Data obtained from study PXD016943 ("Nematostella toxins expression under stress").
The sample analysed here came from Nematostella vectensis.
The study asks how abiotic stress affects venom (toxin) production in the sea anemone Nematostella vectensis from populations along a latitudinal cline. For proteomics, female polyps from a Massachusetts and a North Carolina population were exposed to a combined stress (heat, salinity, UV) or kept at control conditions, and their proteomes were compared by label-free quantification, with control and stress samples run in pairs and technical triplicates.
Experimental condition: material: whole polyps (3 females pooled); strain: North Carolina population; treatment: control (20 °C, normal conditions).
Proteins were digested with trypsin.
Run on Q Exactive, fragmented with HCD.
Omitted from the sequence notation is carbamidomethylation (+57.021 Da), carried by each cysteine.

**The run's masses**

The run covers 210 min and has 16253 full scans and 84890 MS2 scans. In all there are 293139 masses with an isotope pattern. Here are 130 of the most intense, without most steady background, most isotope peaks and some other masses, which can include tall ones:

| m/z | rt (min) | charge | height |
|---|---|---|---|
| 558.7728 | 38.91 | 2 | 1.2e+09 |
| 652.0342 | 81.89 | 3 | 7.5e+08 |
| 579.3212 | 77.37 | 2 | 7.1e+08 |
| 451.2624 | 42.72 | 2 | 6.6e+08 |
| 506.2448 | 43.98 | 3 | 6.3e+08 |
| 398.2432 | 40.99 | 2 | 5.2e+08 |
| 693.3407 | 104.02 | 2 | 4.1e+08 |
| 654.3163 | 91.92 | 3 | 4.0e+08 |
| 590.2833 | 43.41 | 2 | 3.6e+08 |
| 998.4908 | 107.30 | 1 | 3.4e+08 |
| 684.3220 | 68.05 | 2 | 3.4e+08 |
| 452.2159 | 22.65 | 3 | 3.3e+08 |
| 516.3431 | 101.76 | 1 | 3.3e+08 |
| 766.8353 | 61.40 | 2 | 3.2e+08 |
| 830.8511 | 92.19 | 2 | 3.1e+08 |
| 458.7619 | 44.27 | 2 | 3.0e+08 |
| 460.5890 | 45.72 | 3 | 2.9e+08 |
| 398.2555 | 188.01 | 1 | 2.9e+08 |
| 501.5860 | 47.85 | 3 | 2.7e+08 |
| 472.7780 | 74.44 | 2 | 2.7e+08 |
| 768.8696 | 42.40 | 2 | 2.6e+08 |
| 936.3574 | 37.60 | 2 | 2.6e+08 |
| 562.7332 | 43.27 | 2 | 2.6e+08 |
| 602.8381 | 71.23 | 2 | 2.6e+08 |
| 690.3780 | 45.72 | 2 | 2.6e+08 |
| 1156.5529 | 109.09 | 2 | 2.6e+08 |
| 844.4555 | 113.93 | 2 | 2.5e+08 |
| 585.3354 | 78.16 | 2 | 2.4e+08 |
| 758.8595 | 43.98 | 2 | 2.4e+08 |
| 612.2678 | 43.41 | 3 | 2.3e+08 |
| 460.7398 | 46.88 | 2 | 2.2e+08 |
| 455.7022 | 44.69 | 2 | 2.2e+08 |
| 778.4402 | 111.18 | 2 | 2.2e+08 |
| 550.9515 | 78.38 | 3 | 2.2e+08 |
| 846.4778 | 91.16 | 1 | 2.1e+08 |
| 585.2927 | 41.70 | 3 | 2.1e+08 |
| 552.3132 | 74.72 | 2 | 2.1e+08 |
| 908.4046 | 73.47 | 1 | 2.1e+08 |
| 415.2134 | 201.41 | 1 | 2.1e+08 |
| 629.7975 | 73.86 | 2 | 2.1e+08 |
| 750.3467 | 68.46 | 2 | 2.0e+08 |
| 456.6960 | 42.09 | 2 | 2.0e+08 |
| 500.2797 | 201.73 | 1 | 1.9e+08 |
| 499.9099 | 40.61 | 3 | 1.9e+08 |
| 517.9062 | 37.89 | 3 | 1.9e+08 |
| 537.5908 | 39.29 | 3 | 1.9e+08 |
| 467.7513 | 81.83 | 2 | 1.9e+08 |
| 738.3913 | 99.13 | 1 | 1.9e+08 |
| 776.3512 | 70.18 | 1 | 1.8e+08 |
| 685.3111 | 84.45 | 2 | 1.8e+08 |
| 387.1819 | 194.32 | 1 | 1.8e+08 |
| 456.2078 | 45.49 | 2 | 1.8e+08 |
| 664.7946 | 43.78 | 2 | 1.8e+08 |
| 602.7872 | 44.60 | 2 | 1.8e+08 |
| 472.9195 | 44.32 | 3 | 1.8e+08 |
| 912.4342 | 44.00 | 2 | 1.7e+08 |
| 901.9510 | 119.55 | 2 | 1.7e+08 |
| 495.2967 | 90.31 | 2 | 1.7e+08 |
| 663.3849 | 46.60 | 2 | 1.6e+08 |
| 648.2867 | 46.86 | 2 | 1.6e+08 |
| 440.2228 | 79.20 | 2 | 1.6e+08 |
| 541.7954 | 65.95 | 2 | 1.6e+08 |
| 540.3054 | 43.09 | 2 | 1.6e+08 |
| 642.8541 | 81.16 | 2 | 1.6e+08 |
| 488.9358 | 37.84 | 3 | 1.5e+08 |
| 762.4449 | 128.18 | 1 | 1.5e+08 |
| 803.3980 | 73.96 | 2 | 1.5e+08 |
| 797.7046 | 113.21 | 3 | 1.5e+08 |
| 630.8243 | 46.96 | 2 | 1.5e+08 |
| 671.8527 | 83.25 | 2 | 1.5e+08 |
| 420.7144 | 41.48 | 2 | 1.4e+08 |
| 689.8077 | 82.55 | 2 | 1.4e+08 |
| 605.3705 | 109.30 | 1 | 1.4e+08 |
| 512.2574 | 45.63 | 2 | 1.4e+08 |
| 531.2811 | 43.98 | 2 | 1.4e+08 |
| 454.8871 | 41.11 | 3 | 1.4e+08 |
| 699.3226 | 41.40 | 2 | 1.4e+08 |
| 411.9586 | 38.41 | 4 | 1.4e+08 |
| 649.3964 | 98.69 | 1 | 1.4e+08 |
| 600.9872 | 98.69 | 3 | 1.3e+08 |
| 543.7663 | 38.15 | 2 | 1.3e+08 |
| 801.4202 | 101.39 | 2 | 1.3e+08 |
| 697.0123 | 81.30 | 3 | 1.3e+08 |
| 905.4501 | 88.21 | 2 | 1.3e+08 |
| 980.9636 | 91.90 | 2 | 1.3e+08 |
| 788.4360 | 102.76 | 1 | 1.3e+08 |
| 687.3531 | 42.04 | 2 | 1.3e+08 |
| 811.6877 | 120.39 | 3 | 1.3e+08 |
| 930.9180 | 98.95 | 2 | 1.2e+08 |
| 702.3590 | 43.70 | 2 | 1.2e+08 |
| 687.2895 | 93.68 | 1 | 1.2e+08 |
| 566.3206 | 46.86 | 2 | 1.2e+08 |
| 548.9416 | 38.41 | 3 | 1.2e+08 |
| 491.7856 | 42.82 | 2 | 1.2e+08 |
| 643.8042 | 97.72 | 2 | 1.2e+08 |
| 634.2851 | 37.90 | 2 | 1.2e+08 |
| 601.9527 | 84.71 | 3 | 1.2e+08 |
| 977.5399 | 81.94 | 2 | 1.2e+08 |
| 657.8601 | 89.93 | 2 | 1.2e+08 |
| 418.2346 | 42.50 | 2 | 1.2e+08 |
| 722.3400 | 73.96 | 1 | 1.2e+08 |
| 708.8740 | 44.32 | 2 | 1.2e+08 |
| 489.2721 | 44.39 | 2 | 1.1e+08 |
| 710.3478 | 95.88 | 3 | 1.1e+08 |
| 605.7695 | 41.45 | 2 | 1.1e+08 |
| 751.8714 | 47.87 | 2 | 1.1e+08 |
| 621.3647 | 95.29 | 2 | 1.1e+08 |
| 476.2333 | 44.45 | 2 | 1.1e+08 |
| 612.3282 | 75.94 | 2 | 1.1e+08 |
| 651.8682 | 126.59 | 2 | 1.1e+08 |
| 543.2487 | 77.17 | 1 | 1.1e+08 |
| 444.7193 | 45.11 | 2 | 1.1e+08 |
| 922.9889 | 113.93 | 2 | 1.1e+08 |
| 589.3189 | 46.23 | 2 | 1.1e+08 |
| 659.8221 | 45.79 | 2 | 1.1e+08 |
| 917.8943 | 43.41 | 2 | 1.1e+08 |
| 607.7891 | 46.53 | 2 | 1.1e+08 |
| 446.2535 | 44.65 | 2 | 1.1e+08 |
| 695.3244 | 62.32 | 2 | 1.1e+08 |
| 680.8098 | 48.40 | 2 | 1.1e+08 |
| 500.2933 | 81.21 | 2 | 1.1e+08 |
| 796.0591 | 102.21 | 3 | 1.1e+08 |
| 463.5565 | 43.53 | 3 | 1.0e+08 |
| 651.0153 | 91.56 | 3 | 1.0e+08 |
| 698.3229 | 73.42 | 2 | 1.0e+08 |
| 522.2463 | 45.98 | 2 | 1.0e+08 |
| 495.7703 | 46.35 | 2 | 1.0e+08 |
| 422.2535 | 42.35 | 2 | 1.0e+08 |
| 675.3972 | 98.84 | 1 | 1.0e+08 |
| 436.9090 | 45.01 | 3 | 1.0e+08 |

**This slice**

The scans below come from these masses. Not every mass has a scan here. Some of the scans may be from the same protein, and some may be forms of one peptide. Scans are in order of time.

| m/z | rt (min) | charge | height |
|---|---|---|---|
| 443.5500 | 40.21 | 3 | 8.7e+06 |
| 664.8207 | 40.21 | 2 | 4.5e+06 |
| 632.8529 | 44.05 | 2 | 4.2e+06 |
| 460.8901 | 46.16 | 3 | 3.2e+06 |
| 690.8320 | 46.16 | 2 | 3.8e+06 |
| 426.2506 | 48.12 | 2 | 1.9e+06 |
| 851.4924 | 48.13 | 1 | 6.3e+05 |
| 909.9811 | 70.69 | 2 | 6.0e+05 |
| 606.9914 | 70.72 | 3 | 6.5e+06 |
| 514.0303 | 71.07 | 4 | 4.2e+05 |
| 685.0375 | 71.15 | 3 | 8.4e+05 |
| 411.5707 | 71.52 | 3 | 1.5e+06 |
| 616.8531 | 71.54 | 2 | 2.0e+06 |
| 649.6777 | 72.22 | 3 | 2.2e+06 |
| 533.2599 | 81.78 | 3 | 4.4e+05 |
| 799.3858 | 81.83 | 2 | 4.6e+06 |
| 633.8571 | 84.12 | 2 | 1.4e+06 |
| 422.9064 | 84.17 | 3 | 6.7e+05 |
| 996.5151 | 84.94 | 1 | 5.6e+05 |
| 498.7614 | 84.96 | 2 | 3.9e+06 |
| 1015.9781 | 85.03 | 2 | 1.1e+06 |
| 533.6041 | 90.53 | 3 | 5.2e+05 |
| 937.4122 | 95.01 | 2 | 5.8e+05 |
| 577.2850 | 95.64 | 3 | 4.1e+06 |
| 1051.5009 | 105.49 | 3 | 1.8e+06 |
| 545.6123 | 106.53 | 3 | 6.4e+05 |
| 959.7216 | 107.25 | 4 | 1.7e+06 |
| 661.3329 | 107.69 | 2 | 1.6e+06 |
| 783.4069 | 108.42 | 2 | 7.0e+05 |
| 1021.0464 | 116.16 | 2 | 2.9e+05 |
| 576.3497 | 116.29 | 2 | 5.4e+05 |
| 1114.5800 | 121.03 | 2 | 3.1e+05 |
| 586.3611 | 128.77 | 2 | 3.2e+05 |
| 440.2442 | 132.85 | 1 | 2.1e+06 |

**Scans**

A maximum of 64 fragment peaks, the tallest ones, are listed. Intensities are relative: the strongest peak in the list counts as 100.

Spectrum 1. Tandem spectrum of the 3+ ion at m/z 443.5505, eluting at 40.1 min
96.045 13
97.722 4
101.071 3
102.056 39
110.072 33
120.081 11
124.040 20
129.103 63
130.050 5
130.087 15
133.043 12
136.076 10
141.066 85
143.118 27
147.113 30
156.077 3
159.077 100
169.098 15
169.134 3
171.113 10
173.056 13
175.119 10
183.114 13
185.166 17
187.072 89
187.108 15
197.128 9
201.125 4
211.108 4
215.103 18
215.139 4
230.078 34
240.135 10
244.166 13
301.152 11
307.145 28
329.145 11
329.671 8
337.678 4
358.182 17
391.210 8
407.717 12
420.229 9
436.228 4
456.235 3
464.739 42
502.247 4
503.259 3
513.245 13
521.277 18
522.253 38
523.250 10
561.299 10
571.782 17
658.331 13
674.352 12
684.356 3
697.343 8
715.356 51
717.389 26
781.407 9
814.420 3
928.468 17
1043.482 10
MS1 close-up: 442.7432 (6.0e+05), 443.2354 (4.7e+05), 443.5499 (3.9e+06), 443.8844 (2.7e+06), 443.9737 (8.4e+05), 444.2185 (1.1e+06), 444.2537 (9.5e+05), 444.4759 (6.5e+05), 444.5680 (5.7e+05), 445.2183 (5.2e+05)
Marked peaks:
159.077	a(2)
187.072	b(2)
129.103	y(1)-H2O
715.356	y(6)
464.739	y(9)++
102.056	imm. E
522.253	y(10)++
230.078	DGG internal
110.072	imm. H
147.113	y(1)
307.145	y(2)
521.277	y(4)
215.103	VD internal
358.182	y(6)++
571.782	y(11)++
928.468	y(9)
130.087	y(1)-NH3
187.108	VD-CO internal
513.245	y(10)-H2O++
173.056	DG internal
658.331	y(5)
133.043	imm. C(cam)
407.717	y(7)++
329.145	VDGG internal
420.229	y(3)
197.128	TL-H2O internal
697.343	y(6)-H2O
329.671	y(5)++
215.139	TL internal
436.228	y(8)++
814.420	y(7)
Best hit: GEVDGGVGHTLCK (prob. 99%)

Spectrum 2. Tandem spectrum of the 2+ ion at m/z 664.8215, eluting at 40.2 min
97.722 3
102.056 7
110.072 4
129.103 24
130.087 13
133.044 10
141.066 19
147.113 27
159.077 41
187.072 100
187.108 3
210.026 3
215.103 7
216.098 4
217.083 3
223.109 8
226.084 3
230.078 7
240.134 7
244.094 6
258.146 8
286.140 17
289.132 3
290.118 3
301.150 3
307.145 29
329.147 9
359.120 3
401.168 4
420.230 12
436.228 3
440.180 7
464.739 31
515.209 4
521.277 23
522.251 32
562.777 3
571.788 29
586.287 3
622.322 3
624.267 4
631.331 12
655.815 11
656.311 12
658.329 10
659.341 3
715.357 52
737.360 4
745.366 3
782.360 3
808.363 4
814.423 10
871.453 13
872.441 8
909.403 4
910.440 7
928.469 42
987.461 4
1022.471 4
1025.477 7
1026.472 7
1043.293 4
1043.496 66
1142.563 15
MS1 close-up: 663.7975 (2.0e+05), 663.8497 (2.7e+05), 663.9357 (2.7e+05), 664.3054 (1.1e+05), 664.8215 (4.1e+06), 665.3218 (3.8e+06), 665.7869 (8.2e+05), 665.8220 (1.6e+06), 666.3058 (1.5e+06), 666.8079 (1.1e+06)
Same neutral mass as scan 1, in a different charge state and at about the same time. Shared peaks include scan 1's y(5), y(6), y(7), y(8)++, y(9), y(9)++, y(10)++ and y(11)++.
Marked peaks:
187.072	b(2)
1043.496	y(10)
715.357	y(6)
928.469	y(9)
159.077	a(2)
522.251	y(10)++
464.739	y(9)++
571.788	y(11)++
307.145	y(2)
147.113	y(1)
129.103	y(1)-H2O
521.277	y(4)
286.140	b(3)
1142.563	y(11)
871.453	y(8)
130.087	y(1)-NH3
656.311	precursor-NH3++
420.230	y(3)
655.815	precursor-H2O++
658.329	y(5)
814.423	y(7)
133.044	imm. C(cam)
329.147	VDGG internal
258.146	a(3)
1026.472	y(10)-NH3
440.180	b(5)-H2O
230.078	DGG internal
1025.477	y(10)-H2O
102.056	imm. E
215.103	VD internal
515.209	b(6)
401.168	b(4)
909.403	b(10)
808.363	b(9)
110.072	imm. H
289.132	y(2)-H2O
290.118	y(2)-NH3
187.108	VD-CO internal
562.777	y(11)-H2O++
436.228	y(8)++
Best hit: GEVDGGVGHTLCK (prob. 99%)

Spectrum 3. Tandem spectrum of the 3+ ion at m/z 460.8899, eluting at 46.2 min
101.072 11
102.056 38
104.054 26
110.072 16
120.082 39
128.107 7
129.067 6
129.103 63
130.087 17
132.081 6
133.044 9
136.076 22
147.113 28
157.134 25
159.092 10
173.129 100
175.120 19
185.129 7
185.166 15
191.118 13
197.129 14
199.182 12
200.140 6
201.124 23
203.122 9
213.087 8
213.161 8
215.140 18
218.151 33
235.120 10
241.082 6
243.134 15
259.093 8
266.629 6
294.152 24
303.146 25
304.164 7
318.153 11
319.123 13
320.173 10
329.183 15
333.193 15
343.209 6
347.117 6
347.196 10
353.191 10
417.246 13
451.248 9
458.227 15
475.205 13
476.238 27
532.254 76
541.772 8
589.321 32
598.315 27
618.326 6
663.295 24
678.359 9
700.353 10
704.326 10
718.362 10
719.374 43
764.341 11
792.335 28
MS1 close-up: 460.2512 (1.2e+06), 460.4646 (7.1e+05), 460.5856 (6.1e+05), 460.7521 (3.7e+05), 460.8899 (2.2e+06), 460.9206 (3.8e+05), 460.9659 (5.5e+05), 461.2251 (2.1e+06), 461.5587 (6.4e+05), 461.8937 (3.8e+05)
Marked peaks:
532.254	b(4)
129.103	y(1)-H2O
102.056	imm. E
218.151	y(2)
589.321	y(5)
147.113	y(1)
792.335	b(6)
476.238	y(4)
104.054	imm. M
303.146	b(2)-NH3
663.295	b(5)
201.124	y(2)-NH3
136.076	imm. Y
130.087	y(1)-NH3
329.183	y(3)-H2O
458.227	y(4)-H2O
764.341	a(6)
718.362	y(6)
700.353	y(6)-H2O
320.173	b(2)
347.196	y(3)
266.629	b(4)++
200.140	y(2)-H2O
Best hit: YRPDMELEEAK (prob. 99%)

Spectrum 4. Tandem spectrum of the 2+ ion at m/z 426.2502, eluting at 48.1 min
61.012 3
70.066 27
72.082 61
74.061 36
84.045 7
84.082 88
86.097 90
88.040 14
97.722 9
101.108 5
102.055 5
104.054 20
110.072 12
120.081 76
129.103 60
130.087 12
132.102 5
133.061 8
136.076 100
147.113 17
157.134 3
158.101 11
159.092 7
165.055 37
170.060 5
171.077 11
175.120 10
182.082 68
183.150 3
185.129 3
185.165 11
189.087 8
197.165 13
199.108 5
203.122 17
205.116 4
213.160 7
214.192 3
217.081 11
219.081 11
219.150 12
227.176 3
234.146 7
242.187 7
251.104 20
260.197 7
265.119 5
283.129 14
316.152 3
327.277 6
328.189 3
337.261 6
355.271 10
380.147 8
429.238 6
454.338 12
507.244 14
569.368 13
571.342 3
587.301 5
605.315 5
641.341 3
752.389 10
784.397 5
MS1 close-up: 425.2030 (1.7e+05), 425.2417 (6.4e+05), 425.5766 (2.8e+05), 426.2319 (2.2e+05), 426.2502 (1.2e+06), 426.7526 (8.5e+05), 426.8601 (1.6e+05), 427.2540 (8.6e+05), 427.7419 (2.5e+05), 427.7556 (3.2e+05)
Marked peaks:
136.076	imm. Y
86.097	imm. L/I
84.082	imm. K-NH3
182.082	y(1)
72.082	imm. V
74.061	imm. T
88.040	imm. D
283.129	y(2)
569.368	b(5)
454.338	b(4)
355.271	b(3)
380.147	y(3)-H2O
242.187	b(2)
327.277	a(3)
429.238	IVDT internal
337.261	b(3)-H2O
265.119	y(2)-H2O
101.108	a(1)
328.189	IVD internal
316.152	VDT internal
214.192	a(2)
Best hit: KIIVDTY (prob. 95%)

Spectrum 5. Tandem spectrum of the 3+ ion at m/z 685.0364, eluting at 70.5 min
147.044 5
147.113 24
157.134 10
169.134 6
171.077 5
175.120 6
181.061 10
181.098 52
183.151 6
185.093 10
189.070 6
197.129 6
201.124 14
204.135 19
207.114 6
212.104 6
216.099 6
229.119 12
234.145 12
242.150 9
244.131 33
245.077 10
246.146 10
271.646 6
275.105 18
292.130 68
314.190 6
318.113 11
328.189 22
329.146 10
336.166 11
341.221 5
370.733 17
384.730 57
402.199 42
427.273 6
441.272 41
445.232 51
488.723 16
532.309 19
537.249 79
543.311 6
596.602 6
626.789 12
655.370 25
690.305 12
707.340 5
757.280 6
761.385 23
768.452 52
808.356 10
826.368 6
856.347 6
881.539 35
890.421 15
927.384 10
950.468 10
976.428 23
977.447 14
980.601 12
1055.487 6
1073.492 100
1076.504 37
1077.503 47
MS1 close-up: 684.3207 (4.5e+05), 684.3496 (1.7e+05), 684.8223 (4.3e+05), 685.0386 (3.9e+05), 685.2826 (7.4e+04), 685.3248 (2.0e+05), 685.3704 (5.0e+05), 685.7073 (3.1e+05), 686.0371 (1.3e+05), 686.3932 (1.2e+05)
Marked peaks:
1073.492	y(9)
537.249	y(9)++
384.730	b(7)++
768.452	b(7)
445.232	b(4)
441.272	b(8)++
881.539	b(8)
655.370	b(6)
147.113	y(1)
976.428	y(8)
328.189	b(6)++
488.723	y(8)++
201.124	y(2)-NH3
980.601	b(9)
757.280	PPCNCQ internal
197.129	VP internal
169.134	VP-CO internal
271.646	b(5)++
Best hit: HAHVPIIIVPPCNCQVAK (prob. 90%)

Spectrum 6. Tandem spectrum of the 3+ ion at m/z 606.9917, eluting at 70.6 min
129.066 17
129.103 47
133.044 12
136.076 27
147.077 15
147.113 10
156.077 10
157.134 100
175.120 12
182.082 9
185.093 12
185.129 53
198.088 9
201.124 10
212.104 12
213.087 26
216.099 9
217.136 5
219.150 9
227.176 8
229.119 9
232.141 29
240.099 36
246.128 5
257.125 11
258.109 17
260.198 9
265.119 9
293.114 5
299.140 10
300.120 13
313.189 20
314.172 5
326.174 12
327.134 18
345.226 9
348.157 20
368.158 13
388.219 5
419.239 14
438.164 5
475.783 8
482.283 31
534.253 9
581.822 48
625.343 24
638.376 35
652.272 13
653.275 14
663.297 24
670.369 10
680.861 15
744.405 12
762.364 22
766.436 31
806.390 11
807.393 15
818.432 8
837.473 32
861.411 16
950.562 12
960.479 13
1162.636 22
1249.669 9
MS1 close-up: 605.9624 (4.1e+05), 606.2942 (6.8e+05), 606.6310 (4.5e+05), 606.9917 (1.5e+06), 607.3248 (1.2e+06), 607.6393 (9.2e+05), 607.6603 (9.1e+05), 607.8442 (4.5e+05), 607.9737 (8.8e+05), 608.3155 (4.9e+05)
Marked peaks:
157.134	a(2)
185.129	b(2)
581.822	y(11)++
240.099	EQ-H2O internal
638.376	y(6)
837.473	y(8)
766.436	y(7)
482.283	y(4)
232.141	y(2)
213.087	PD internal
625.343	y(12)++
1162.636	y(11)
313.189	IAQ internal
258.109	EQ internal
680.861	y(13)-NH3++
419.239	y(8)++
300.120	SPD internal
175.120	y(1)
185.093	SP internal
950.562	y(9)
326.174	PDI internal
257.125	QQ internal
201.124	DI-CO internal
345.226	y(3)
198.088	QS-H2O internal
216.099	QS internal
229.119	DI internal
1249.669	y(12)
475.783	y(9)++
314.172	b(3)
Best hit: AIEQQSPDIAQGVHIGR (prob. 99%)

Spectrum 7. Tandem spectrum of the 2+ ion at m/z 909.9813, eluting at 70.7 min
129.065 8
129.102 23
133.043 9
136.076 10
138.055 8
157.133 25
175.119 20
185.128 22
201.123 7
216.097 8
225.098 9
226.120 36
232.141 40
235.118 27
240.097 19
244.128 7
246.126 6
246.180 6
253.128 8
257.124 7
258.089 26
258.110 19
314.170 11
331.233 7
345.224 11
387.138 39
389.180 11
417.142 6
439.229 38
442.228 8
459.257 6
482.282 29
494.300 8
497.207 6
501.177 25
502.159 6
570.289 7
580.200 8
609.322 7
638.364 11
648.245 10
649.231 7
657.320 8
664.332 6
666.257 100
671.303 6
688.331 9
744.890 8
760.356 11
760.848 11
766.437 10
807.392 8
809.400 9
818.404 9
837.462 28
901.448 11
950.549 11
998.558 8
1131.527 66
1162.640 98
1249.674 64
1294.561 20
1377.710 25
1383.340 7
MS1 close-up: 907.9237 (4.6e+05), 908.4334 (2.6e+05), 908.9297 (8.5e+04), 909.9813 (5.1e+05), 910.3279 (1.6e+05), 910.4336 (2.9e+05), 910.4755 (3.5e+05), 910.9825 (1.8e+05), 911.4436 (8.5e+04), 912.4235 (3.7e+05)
The same neutral mass as scan 6, at another charge and at about the same time. Recurring here: scan 6's y(3), y(4), y(6), y(7), y(8), y(9), y(11) and y(12).
Marked peaks:
1162.640	y(11)
1249.674	y(12)
232.141	y(2)
482.282	y(4)
837.462	y(8)
157.133	a(2)
1377.710	y(13)
185.128	b(2)
175.119	y(1)
950.549	y(9)
638.364	y(6)
345.224	y(3)
314.170	b(3)
901.448	precursor-NH3++
766.437	y(7)
809.400	y(15)-NH3++
744.890	y(14)-NH3++
442.228	b(4)
657.320	b(6)
257.124	AQG internal
570.289	b(5)
Best hit: AIEQQSPDIAQGVHIGR (prob. 99%)

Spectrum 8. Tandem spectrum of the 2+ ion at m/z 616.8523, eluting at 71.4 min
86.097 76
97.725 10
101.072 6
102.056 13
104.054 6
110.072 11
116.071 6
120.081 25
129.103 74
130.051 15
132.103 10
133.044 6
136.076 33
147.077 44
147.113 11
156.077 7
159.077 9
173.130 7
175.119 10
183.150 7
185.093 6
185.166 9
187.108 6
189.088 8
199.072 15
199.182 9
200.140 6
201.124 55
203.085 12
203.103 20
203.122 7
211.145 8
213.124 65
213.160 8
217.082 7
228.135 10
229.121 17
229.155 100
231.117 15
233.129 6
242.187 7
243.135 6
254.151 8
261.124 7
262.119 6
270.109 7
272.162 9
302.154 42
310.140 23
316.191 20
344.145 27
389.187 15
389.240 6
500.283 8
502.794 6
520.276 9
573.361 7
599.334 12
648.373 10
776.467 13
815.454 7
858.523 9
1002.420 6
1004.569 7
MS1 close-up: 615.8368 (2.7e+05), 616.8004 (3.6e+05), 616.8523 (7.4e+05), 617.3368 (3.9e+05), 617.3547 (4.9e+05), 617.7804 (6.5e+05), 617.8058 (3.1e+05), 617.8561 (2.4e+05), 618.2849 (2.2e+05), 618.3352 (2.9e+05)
Marked peaks:
86.097	imm. L/I
201.124	a(2)
147.077	y(1)
136.076	imm. Y
344.145	b(3)
310.140	y(2)
229.121	b(2)
130.051	y(1)-NH3
776.467	y(6)
648.373	y(5)
520.276	y(4)
1004.569	y(8)
502.794	y(8)++
101.072	imm. Q
Best hit: DLDLKKPIYQ (prob. 99%)

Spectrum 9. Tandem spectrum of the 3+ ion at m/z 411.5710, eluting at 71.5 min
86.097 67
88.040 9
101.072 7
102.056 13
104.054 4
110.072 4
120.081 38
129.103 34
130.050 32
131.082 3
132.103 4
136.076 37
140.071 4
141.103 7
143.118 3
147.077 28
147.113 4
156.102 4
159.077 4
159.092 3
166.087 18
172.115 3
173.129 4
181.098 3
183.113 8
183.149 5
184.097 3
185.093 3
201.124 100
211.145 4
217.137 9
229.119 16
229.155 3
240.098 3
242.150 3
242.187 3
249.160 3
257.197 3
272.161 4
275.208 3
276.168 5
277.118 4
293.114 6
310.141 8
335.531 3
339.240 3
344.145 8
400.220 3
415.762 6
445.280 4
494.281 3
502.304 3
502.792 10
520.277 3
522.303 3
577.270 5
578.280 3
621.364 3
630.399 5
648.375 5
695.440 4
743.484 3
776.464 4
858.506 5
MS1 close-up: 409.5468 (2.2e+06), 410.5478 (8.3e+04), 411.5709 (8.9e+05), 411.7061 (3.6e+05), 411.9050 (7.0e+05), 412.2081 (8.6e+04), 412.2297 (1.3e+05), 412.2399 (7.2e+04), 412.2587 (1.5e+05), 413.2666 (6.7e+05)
Same neutral mass as scan 8, in a different charge state and at about the same time. Recurring here: scan 8's b(2), b(3), y(1), y(2), y(4), y(5), y(6) and y(8)++.
Marked peaks:
201.124	a(2)
86.097	imm. L/I
136.076	imm. Y
130.050	y(1)-NH3
147.077	y(1)
229.119	b(2)
502.792	y(8)++
88.040	a(1)
344.145	b(3)
310.141	y(2)
101.072	imm. Q
293.114	y(2)-NH3
183.149	PI-CO internal
648.375	y(5)
211.145	PI internal
776.464	y(6)
445.280	y(7)++
520.277	y(4)
242.187	LK internal
339.240	KPI internal
494.281	y(8)-NH3++
502.304	KPIY internal
335.531	y(8)+++
257.197	KK internal
Best hit: DLDLKKPIYQ (prob. 99%)

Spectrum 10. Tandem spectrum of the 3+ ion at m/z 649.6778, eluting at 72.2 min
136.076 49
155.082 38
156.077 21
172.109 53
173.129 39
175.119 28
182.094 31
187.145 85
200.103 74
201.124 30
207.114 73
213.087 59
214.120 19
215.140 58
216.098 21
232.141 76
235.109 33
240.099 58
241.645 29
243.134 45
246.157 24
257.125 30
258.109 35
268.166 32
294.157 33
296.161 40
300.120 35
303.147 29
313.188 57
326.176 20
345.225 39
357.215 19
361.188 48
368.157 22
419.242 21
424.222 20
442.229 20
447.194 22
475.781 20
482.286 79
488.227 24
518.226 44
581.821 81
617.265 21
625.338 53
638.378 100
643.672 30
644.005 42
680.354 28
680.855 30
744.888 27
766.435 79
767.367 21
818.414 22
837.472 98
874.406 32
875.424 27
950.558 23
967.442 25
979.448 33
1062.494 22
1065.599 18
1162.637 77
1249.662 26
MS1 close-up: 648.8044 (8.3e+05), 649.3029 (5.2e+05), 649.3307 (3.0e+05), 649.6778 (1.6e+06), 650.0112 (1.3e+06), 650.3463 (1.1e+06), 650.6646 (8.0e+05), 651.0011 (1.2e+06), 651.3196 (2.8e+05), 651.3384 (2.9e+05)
Compared with scan 6, the neutral mass is about 128.06 Da heavier. Recurring here: that scan's y(8), y(8)++, y(9), y(9)++, y(11), y(11)++, y(12) and y(12)++. Moved by the same mass: scan 6's b(2) to 313.188 (b(3) here), b(3) to 442.229 (b(4) here).
Marked peaks:
638.378	y(6)
837.472	y(8)
581.821	y(11)++
482.286	y(4)
766.435	y(7)
1162.637	y(11)
232.141	y(2)
200.103	b(2)
213.087	PD internal
240.099	EQ-H2O internal
215.140	IE-CO internal
313.188	b(3)
172.109	a(2)
625.338	y(12)++
243.134	IE internal
644.005	precursor-NH3+++
296.161	b(3)-NH3
345.225	y(3)
300.120	SPD internal
258.109	EQ internal
979.448	b(9)-H2O
294.157	GVH internal
182.094	b(2)-H2O
643.672	precursor-H2O+++
257.125	QQ internal
680.855	y(13)-NH3++
241.645	y(4)++
175.119	y(1)
744.888	y(14)-NH3++
1249.662	y(12)
950.558	y(9)
767.367	b(7)-H2O
419.242	y(8)++
216.098	QS internal
442.229	b(4)
424.222	b(4)-H2O
475.781	y(9)++
Best hit: QAIEQQSPDIAQGVHIGR (prob. 99%)

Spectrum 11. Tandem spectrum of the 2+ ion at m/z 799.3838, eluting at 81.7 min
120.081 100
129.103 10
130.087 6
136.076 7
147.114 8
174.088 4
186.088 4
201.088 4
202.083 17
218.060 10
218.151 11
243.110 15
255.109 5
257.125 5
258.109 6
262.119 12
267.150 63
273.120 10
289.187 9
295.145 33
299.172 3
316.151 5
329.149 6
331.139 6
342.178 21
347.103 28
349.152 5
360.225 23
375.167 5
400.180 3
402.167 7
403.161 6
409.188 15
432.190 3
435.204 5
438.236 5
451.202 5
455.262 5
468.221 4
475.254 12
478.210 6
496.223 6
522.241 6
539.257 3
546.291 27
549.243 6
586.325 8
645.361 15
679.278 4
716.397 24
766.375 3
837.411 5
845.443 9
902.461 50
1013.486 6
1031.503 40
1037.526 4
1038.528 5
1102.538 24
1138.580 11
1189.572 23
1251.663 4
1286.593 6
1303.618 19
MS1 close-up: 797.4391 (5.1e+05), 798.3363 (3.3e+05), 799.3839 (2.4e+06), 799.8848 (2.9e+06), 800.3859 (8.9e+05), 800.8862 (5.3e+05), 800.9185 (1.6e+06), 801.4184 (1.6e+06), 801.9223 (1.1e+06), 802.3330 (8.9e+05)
Marked peaks:
347.103	b(3)
1138.580	y(10)
218.060	b(2)
129.103	y(1)-H2O
147.114	y(1)
136.076	imm. Y
130.087	y(1)-NH3
837.411	y(7)
1038.528	y(9) iso1
438.236	y(3)
1037.526	y(9)
1251.663	y(11)
766.375	y(6)
Best hit: CGEITSLANVDYQK (prob. 90%)

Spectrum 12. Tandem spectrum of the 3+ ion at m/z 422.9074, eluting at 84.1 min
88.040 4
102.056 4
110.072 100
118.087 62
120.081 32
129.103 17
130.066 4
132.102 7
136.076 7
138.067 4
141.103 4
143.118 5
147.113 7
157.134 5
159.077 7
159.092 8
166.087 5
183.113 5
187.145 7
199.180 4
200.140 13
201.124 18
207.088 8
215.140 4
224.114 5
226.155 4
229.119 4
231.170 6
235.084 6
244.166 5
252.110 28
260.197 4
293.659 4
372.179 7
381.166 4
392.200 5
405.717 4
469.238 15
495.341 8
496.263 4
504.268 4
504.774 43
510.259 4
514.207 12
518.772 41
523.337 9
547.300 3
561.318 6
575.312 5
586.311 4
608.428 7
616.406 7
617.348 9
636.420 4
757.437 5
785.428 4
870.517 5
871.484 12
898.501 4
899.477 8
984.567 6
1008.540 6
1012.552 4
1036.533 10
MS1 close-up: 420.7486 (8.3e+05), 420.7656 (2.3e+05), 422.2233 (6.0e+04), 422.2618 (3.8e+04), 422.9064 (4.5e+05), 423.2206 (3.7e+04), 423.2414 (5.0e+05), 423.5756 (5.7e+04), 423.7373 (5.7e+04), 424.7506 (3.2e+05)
Marked peaks:
110.072	imm. H
118.087	y(1)
518.772	b(9)++
120.081	imm. F
252.110	b(2)
201.124	DL-CO internal
469.238	b(8)++
514.207	b(4)
1036.533	b(9)
231.170	y(2)
1008.540	a(9)
235.084	b(2)-NH3
575.312	b(10)++
224.114	a(2)
392.200	b(6)++
88.040	imm. D
510.259	b(9)-NH3++
229.119	DL internal
381.166	b(3)-H2O
Best hit: HNFDLRPGVIV (prob. 99%)

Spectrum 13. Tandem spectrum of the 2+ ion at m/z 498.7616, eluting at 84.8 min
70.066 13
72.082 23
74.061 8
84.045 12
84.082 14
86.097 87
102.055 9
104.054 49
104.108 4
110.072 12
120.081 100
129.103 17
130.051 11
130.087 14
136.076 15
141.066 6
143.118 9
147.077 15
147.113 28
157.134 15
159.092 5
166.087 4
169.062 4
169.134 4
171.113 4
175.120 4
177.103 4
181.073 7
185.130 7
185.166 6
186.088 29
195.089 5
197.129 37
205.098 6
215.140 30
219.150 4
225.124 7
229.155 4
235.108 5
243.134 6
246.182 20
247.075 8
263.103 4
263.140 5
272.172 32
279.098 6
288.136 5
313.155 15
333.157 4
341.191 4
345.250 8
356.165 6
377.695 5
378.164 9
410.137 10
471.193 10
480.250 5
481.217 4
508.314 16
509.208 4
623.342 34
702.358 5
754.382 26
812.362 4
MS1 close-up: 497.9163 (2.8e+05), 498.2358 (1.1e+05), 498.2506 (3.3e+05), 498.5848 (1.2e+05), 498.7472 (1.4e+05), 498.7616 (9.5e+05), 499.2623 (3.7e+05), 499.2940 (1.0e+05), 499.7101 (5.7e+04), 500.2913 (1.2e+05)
Marked peaks:
86.097	imm. L/I
104.054	imm. M
623.342	y(5)
215.140	a(2)
147.113	y(1)
754.382	y(6)
72.082	imm. V
246.182	y(2)
129.103	y(1)-H2O
508.314	y(4)
136.076	imm. Y
84.082	imm. K-NH3
130.087	y(1)-NH3
84.045	imm. E-H2O
410.137	MDY internal
471.193	b(4)-H2O
102.055	a(1)
378.164	DYV internal
247.075	MD internal
345.250	y(3)
225.124	b(2)-H2O
356.165	b(3)-H2O
279.098	DY internal
243.134	b(2)
263.140	YV internal
377.695	y(6)++
509.208	MDYV internal
229.155	y(2)-NH3
Best hit: ELMDYVVK (prob. 99%)

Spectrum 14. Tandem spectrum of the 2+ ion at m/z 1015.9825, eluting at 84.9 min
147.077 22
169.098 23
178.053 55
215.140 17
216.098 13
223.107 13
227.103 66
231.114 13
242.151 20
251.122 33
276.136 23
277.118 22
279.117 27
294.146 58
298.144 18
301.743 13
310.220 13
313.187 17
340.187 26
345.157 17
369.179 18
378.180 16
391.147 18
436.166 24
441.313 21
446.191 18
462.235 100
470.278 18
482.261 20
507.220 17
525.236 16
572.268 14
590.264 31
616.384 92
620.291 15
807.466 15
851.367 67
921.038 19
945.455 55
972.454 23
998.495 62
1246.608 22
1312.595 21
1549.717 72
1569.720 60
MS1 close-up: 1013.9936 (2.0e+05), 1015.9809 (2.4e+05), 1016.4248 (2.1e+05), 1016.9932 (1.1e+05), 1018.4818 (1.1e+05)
Marked peaks: -
Best hit: none found

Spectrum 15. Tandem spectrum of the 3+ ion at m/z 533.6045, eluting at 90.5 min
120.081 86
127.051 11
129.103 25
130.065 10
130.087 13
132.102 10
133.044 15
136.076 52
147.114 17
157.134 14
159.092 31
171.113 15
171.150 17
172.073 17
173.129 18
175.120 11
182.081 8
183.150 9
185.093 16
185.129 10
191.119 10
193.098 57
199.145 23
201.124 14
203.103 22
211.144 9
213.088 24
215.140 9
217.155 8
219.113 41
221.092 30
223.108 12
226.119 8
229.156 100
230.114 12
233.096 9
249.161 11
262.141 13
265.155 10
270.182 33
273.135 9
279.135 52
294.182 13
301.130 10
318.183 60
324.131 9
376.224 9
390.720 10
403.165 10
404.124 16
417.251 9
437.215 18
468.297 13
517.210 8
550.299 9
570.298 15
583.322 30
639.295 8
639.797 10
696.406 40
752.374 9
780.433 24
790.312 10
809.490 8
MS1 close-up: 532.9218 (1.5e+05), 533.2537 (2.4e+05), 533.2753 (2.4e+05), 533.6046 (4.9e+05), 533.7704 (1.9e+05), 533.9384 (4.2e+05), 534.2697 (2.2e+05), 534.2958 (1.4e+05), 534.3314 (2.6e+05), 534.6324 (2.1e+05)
Marked peaks:
696.406	y(6)
583.322	y(5)
129.103	y(1)-H2O
147.114	y(1)
404.124	b(3)
133.044	a(1)
468.297	y(4)
130.087	y(1)-NH3
790.312	b(7)
517.210	b(4)
809.490	y(7)
Best hit: CDQISDAILDAHLK (prob. 90%)

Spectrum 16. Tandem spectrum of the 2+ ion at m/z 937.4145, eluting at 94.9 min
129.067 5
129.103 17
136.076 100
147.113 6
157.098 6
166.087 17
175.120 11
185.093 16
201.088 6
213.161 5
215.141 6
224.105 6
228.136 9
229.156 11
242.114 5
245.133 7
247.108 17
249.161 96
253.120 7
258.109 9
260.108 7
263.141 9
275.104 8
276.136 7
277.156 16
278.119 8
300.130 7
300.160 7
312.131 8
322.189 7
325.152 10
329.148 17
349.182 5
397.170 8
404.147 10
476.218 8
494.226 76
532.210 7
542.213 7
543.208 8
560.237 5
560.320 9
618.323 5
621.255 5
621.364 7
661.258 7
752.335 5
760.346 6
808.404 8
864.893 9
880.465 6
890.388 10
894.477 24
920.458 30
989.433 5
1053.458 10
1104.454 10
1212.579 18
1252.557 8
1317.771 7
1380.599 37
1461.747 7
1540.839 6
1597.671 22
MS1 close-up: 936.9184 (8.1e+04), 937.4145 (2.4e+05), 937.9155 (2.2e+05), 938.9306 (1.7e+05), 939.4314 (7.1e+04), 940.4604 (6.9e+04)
Marked peaks:
136.076	imm. Y
249.161	a(2)
494.226	y(5)
1380.599	b(11)
1597.671	y(14)
166.087	y(1)
329.148	PSGS internal
277.156	b(2)
185.093	PS internal
890.388	y(8)
1053.458	y(9)
263.141	VY internal
476.218	y(5)-H2O
397.170	y(4)
253.120	y(2)
260.108	MQ internal
224.105	PSG-H2O internal
157.098	PS-CO internal
242.114	PSG internal
621.255	b(5)
Best hit: YIDNDTVYHMQPSGSF (prob. 99%)

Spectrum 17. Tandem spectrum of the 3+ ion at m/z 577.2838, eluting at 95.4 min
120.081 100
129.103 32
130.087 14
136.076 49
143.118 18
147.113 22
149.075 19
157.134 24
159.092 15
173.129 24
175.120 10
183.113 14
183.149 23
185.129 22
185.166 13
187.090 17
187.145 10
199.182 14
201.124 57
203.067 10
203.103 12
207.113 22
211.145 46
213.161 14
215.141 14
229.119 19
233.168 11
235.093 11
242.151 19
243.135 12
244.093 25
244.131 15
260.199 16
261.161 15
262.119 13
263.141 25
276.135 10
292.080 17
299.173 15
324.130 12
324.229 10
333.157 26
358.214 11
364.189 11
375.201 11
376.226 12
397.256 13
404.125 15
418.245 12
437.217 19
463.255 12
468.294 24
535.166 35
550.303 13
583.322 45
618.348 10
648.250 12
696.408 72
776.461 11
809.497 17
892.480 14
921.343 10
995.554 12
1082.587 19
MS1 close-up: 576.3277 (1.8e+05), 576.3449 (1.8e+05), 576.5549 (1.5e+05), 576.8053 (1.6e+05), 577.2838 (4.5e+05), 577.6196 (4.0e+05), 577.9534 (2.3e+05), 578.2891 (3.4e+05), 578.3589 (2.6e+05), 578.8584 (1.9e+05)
Relative to scan 15, this peptide measures about 131.04 Da heavier. The peaks in common include that scan's y(1), y(4), y(5), y(6) and y(7). Shifted by that mass: scan 15's b(3) to 535.166 (b(4) here), b(4) to 648.250 (b(5) here), b(7) to 921.343 (b(8) here).
Marked peaks:
696.408	y(6)
583.322	y(5)
535.166	b(4)
129.103	y(1)-H2O
468.294	y(4)
147.113	y(1)
1082.587	y(10)
437.217	LDAH internal
292.080	b(2)
809.497	y(7)
260.199	y(2)
404.125	CDQ internal
130.087	y(1)-NH3
397.256	y(3)
648.250	b(5)
995.554	y(9)
324.130	DAH internal
921.343	b(8)
Best hit: MCDQISDAILDAHLK (prob. 99%)

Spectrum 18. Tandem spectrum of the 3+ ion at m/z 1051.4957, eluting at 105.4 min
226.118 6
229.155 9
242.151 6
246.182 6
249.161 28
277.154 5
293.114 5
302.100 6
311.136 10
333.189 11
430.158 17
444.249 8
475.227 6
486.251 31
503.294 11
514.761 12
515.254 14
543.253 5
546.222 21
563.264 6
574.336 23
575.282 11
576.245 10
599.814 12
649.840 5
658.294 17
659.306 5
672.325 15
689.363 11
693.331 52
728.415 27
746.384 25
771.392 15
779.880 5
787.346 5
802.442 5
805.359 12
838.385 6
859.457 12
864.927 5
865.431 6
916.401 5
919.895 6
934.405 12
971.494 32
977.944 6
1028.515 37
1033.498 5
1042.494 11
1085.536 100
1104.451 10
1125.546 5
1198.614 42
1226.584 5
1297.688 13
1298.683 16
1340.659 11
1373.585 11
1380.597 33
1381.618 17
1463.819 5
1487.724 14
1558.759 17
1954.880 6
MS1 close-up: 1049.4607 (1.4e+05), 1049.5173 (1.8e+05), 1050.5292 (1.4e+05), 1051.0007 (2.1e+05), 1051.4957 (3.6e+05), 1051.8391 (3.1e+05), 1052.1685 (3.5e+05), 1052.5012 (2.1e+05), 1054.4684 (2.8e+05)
Marked peaks:
1085.536	y(12)
1198.614	y(13)
1028.515	y(11)
1380.597	b(11)
971.494	y(10)
486.251	y(10)++
249.161	a(2)
746.384	y(8)
574.336	y(6)
1298.683	y(14) iso1
672.325	y(7)-NH3
1297.688	y(14)
599.814	y(13)++
514.761	y(11)++
575.282	PSGSFV internal
689.363	y(7)
333.189	y(3)
503.294	y(5)
1104.451	b(9)-NH3
242.151	AGL internal
226.118	QP internal
1954.880	b(17)
977.944	b(17)++
919.895	b(16)-NH3++
277.154	b(2)
Best hit: YIDNDTVYHMQPSGSFVIGGPQGDAGLTGR (prob. 90%)

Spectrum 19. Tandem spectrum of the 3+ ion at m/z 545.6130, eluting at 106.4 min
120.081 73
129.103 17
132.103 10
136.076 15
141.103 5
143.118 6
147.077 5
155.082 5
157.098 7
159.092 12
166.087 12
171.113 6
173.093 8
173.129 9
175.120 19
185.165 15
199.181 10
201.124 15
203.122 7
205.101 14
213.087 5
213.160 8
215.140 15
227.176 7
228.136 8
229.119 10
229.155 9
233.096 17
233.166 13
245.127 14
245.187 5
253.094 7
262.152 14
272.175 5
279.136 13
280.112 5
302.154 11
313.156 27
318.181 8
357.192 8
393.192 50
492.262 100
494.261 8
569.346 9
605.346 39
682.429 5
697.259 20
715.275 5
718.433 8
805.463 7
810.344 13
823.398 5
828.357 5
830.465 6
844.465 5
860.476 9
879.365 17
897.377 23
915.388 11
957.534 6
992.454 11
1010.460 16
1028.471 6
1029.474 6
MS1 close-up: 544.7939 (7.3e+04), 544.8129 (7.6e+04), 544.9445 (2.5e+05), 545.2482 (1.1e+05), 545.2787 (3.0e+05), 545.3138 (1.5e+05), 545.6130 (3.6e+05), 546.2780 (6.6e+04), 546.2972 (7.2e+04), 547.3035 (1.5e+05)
Marked peaks:
492.262	y(4)
120.081	imm. F
393.192	y(3)
605.346	y(5)
897.377	b(8)-H2O
697.259	b(6)-H2O
175.120	y(1)
1010.460	b(9)-H2O
201.124	IS internal
185.165	IV-CO internal
245.127	y(2)-NH3
262.152	y(2)
810.344	b(7)-H2O
915.388	b(8)
199.181	LI-CO internal
229.119	DI internal
173.129	IS-CO internal
718.433	y(6)
213.160	IV internal
173.093	a(2)
227.176	LI internal
805.463	y(7)
253.094	DH internal
1029.474	b(9) iso1
1028.471	b(9)
828.357	b(7)
715.275	b(6)
Best hit: EAFDHDISLIVMSR picked at isotope +2 (prob. 99%)

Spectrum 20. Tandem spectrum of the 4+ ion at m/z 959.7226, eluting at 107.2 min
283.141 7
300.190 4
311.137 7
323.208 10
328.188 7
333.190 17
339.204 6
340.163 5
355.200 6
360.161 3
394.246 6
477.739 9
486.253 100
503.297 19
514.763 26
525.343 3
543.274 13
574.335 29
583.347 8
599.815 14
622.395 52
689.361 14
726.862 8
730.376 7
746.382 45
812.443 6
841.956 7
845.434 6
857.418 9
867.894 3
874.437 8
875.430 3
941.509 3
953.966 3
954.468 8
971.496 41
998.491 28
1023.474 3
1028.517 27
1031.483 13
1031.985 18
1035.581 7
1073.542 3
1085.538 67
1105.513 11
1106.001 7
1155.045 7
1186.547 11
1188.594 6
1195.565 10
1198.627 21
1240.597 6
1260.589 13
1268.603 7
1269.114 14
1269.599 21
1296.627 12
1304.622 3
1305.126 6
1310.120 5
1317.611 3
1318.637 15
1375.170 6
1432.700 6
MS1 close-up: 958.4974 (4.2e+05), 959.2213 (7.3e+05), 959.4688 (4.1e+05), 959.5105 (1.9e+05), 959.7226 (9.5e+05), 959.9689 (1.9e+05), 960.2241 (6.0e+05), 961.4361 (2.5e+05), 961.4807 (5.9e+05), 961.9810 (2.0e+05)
Marked peaks:
486.253	y(10)++
1085.538	y(12)
746.382	y(8)
971.496	y(10)
574.335	y(6)
1028.517	y(11)
514.763	y(11)++
1198.627	y(13)
503.297	y(5)
1031.985	b(17)++ iso1
333.190	y(3)
1318.637	b(23)++
599.815	y(13)++
689.361	y(7)
1260.589	b(22)-NH3++
543.274	y(12)++
1031.483	b(17)++
1186.547	b(21)-H2O++
1195.565	b(21)++
477.739	y(10)-NH3++
857.418	y(9)-NH3
954.468	y(10)-NH3
874.437	y(9)
283.141	GPQ internal
328.188	b(3)
355.200	PEK internal
1375.170	b(24)++
1310.120	b(23)-NH3++
340.163	GGPQ internal
300.190	a(3)
941.509	b(8)-NH3
Best hit: EVVPEKYIDNDTVYHMQPSGSFVIGGPQGDAGLTGR picked at isotope +2 (prob. 80%); else EVVPEKYIDN(+0.98)DTVYHMQPSGSFVIGGPQGDAGLTGR picked at isotope +1 (prob. 10%)
The extra dalton could be deamidation or an isotope peak.

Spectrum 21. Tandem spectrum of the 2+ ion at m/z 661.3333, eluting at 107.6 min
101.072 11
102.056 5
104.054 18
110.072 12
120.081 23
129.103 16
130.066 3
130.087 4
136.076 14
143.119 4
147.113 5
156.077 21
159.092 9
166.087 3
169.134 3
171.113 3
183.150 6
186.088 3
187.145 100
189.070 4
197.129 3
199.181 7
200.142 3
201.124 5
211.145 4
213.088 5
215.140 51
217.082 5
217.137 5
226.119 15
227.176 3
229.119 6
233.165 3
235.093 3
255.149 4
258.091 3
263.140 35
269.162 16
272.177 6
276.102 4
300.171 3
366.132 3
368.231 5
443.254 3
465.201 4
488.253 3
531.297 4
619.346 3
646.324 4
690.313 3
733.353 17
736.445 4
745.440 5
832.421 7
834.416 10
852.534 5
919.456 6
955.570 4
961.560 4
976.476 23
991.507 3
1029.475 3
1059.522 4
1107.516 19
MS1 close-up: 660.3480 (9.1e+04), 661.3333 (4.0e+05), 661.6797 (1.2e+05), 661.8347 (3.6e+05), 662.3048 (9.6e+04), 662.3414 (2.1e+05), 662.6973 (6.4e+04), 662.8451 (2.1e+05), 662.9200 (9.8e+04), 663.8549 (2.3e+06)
Marked peaks:
187.145	a(2)
215.140	b(2)
263.140	YV internal
976.476	y(9)
156.077	y(1)
1107.516	y(10)
104.054	imm. M
733.353	y(6)
269.162	y(2)
136.076	imm. Y
110.072	imm. H
832.421	y(7)
919.456	y(8)
368.231	y(3)
189.070	MG internal
276.102	MGS internal
531.297	y(4)
646.324	y(5)
465.201	VSDY internal
197.129	b(2)-H2O
366.132	SDY internal
258.091	MGS-H2O internal
Best hit: TLMGSVSDYVLH (prob. 99%)

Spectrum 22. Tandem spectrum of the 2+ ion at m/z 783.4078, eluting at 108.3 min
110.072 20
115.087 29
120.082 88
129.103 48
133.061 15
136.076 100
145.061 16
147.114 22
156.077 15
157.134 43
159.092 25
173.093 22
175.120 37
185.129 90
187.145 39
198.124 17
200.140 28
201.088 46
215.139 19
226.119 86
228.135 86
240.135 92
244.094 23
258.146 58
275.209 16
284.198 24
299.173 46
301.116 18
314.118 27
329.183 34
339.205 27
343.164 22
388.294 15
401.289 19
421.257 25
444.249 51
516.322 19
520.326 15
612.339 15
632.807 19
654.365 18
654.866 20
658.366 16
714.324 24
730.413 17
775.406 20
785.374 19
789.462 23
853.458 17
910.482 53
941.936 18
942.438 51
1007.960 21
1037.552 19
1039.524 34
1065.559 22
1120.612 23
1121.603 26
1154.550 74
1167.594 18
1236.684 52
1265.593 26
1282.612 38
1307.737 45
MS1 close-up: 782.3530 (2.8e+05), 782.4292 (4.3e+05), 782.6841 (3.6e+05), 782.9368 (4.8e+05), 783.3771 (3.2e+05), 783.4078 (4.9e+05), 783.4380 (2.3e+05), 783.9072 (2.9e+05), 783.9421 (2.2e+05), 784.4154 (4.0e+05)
Marked peaks:
185.129	b(2)
120.082	imm. F
1154.550	y(10)
910.482	y(8)
157.134	a(2)
1282.612	y(11)
175.120	y(1)
1039.524	y(9)
1265.593	y(11)-NH3
421.257	y(3)
284.198	b(3)
244.094	EGG internal
343.164	VQD internal
632.807	y(11)-H2O++
853.458	y(7)
520.326	y(4)
Best hit: ALVQDEGGFEVFVR (prob. 99%)

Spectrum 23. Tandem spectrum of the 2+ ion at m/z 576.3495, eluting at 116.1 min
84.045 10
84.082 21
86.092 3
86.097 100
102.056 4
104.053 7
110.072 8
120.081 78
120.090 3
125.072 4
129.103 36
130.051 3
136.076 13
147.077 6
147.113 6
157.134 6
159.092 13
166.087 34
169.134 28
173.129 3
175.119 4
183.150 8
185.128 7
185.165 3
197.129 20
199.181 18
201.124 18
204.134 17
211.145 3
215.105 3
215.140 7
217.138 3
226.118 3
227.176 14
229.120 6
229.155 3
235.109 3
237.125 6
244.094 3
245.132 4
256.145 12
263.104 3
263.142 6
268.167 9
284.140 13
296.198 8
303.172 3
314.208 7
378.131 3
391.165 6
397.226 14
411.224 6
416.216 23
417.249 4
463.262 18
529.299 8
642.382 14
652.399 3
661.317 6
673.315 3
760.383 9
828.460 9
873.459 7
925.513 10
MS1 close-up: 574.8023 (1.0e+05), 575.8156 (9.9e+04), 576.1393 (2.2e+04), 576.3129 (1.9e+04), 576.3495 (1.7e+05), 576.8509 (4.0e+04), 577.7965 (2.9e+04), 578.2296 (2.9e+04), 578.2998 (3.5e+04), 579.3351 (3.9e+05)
Marked peaks:
86.097	imm. L/I
129.103	y(1)-H2O
416.216	y(4)
84.082	imm. K-NH3
463.262	y(8)++
199.181	a(2)
204.134	y(2)
397.226	LPW internal
642.382	y(6)
227.176	b(2)
159.092	imm. W
256.145	y(5)-H2O++
925.513	y(8)
828.460	y(7)
529.299	y(5)
147.113	y(1)
Best hit: ILPWLLPDGK (prob. 99%)

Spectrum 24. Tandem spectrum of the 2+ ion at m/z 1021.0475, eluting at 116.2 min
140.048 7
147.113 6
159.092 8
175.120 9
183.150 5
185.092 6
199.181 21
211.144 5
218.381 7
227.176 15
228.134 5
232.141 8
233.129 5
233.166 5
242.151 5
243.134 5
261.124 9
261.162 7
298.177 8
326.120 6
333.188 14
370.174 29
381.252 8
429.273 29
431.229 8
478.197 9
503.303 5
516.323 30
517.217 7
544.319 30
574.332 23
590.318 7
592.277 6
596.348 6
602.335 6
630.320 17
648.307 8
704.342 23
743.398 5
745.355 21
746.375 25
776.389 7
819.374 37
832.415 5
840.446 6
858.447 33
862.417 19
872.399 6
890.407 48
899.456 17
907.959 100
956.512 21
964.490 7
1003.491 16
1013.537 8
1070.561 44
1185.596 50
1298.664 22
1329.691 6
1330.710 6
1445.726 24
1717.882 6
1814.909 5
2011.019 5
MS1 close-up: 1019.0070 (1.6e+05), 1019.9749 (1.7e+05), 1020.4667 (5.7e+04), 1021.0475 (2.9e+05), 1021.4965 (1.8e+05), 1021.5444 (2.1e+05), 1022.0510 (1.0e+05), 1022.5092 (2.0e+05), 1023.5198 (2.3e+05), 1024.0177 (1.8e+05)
Marked peaks:
907.959	y(19)++
1185.596	y(13)
1070.561	y(12)
370.174	PSGQ internal
746.375	y(8)
1445.726	y(15)
574.332	y(6)
1298.664	y(14)
956.512	y(10)
199.181	a(2)
899.456	y(19)-NH3++
227.176	b(2)
333.188	y(3)
175.120	y(1)
298.177	LPS internal
232.141	y(2)
1013.537	y(11)
964.490	y(20)++
261.162	FI internal
185.092	PS internal
1717.882	y(18)
596.348	b(6)
233.166	FI-CO internal
503.303	y(5)
242.151	AGL internal
211.144	LP internal
1814.909	y(19)
743.398	b(7)
183.150	LP-CO internal
Best hit: LLPSGQFIDGGPLGDAGLTGR (prob. 99%)

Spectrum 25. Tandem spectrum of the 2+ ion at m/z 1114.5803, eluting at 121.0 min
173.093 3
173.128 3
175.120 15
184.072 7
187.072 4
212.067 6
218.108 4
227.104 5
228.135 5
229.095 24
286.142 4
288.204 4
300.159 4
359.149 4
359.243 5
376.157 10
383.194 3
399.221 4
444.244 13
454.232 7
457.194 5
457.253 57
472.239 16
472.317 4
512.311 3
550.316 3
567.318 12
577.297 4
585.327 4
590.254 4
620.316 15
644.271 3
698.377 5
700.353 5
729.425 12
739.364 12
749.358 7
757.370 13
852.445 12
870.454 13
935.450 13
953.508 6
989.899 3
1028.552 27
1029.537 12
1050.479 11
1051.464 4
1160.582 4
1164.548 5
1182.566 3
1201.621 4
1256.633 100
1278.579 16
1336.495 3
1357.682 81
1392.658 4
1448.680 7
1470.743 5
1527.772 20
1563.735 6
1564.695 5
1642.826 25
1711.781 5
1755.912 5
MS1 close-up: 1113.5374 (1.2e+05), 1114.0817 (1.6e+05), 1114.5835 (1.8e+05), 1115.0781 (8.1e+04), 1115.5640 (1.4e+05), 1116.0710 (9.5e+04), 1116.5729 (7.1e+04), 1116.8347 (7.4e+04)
Marked peaks:
1256.633	y(11)
1357.682	y(12)
1028.552	y(9)
1642.826	y(15)
1527.772	y(14)
472.239	b(5)
175.120	y(1)
620.316	y(11)-NH3++
757.370	b(8)
870.454	b(9)
444.244	a(5)
852.445	b(9)-H2O
729.425	y(6)
739.364	b(8)-H2O
567.318	b(6)-H2O
454.232	b(5)-H2O
953.508	b(10)-H2O
700.353	b(7)
1470.743	y(13)
359.243	y(3)
1755.912	y(16)
472.317	y(4)
288.204	y(2)
300.159	EGL internal
286.142	LDG internal
187.072	EG internal
585.327	b(6)
359.149	b(4)
173.093	b(2)
Best hit: ATEGLLDGITPMPSDQELALR picked at isotope +1 (prob. 99%)

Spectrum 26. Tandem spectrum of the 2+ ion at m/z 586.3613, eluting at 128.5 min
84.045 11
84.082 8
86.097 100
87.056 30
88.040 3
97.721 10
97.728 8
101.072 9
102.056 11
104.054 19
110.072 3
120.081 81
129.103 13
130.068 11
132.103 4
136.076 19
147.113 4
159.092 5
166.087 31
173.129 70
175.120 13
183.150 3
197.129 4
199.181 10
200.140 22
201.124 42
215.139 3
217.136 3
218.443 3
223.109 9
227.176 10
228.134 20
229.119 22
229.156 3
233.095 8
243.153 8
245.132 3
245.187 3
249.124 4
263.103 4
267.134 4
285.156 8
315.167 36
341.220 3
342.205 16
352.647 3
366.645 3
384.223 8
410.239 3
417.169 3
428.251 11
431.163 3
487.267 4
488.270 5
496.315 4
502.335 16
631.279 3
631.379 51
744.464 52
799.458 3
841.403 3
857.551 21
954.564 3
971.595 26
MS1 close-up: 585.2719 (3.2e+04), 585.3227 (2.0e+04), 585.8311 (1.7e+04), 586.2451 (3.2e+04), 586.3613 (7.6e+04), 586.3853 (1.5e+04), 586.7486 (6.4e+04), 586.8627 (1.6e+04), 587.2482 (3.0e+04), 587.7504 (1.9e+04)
Marked peaks:
86.097	imm. L/I
173.129	a(2)
744.464	y(6)
631.379	y(5)
201.124	b(2)
315.167	b(3)
87.056	imm. N
971.595	y(8)
200.140	LN-CO internal
857.551	y(7)
228.134	LN internal
502.335	y(4)
175.120	y(1)
428.251	b(4)
102.056	imm. E
84.045	imm. E-H2O
227.176	LI internal
199.181	LI-CO internal
197.129	TL-H2O internal
410.239	b(4)-H2O
954.564	y(8)-NH3
215.139	TL internal
341.220	LNL internal
Best hit: SLNLIETLLR (prob. 99%)

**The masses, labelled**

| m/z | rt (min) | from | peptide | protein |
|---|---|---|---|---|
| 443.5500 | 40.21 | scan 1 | GEVDGGVGHTLCK | UspA domain-containing protein (A7RI05) |
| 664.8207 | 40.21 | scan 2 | GEVDGGVGHTLCK | UspA domain-containing protein (A7RI05) |
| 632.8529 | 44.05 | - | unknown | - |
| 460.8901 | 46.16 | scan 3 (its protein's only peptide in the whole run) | YRPDMELEEAK | Proteasome subunit beta (A7SQB6) (rests on one peptide) |
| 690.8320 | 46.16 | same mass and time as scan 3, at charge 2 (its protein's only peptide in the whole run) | YRPDMELEEAK | Proteasome subunit beta (A7SQB6) (rests on one peptide) |
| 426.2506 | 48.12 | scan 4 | KIIVDTY | S-adenosylmethionine synthase (A7SEP6) |
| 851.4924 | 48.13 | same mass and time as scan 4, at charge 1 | KIIVDTY | S-adenosylmethionine synthase (A7SEP6) |
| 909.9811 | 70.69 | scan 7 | AIEQQSPDIAQGVHIGR | S-adenosylmethionine synthase (A7SEP6) |
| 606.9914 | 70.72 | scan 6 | AIEQQSPDIAQGVHIGR | S-adenosylmethionine synthase (A7SEP6) |
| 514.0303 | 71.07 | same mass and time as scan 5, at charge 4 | HAHVPIIIVPPCNCQVAK | UspA domain-containing protein (A7RI05) |
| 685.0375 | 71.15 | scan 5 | HAHVPIIIVPPCNCQVAK | UspA domain-containing protein (A7RI05) |
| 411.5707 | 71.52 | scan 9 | DLDLKKPIYQ | S-adenosylmethionine synthase (A7SEP6) |
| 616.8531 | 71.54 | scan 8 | DLDLKKPIYQ | S-adenosylmethionine synthase (A7SEP6) |
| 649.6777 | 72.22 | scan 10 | QAIEQQSPDIAQGVHIGR | S-adenosylmethionine synthase (A7SEP6) |
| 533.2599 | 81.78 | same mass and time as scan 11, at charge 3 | CGEITSLANVDYQK | S-adenosylmethionine synthase (A7SEP6) |
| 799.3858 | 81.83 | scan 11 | CGEITSLANVDYQK | S-adenosylmethionine synthase (A7SEP6) |
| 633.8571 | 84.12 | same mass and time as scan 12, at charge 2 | HNFDLRPGVIV | S-adenosylmethionine synthase (A7SEP6) |
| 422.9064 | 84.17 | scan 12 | HNFDLRPGVIV | S-adenosylmethionine synthase (A7SEP6) |
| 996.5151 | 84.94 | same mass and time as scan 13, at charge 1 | ELMDYVVK | S-adenosylmethionine synthase (A7SEP6) |
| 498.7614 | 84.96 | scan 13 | ELMDYVVK | S-adenosylmethionine synthase (A7SEP6) |
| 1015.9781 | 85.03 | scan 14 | unknown | - |
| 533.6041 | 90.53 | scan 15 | CDQISDAILDAHLK | S-adenosylmethionine synthase (A7SEP6) |
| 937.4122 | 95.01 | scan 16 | YIDNDTVYHMQPSGSF | S-adenosylmethionine synthase (A7SEP6) |
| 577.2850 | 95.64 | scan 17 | MCDQISDAILDAHLK | S-adenosylmethionine synthase (A7SEP6) |
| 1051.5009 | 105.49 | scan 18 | YIDNDTVYHMQPSGSFVIGGPQGDAGLTGR | S-adenosylmethionine synthase (A7SEP6) |
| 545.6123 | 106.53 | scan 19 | EAFDHDISLIVMSR picked at isotope +2 | UspA domain-containing protein (A7RI05) |
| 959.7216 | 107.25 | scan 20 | EVVPEKYIDNDTVYHMQPSGSFVIGGPQGDAGLTGR picked at isotope +2 (uncertain) | S-adenosylmethionine synthase (A7SEP6) |
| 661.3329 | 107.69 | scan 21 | TLMGSVSDYVLH | UspA domain-containing protein (A7RI05) |
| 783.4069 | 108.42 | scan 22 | ALVQDEGGFEVFVR | UspA domain-containing protein (A7RI05) |
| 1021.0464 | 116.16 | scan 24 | LLPSGQFIDGGPLGDAGLTGR | a variant or close relative of S-adenosylmethionine synthase (A7SEP6) |
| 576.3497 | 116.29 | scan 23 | ILPWLLPDGK | a variant or close relative of S-adenosylmethionine synthase (A7SEP6) |
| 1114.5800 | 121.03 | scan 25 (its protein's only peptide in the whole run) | ATEGLLDGITPMPSDQELALR picked at isotope +1 | CCR4-NOT transcription complex subunit 1 (A7RRG5) (rests on one peptide) |
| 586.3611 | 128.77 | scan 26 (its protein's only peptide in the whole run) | SLNLIETLLR | CCR4-NOT transcription complex subunit 1 (A7RRG5) (rests on one peptide) |
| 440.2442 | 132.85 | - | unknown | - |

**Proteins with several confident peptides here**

- Scans 1, 2, 5, 19, 21 and 22: 5 peptides of UspA domain-containing protein (NEMVEDRAFT_v1g197410, A7RI05). These scans cover residues 90-130 and 139-168 of its 188 residues.
- Scans 4, 6, 7, 8, 9, 10, 11, 12, 13, 15, 16, 17, 18, 20, 23 and 24: 14 peptides of S-adenosylmethionine synthase (NEMVEDRAFT_v1g233095, A7SEP6) or of its close relatives.
- Scans 25 and 26: 2 peptides of CCR4-NOT transcription complex subunit 1 (NEMVEDRAFT_v1g90783, A7RRG5). These scans cover residues 448-457 and 1647-1667 of its 2363 residues.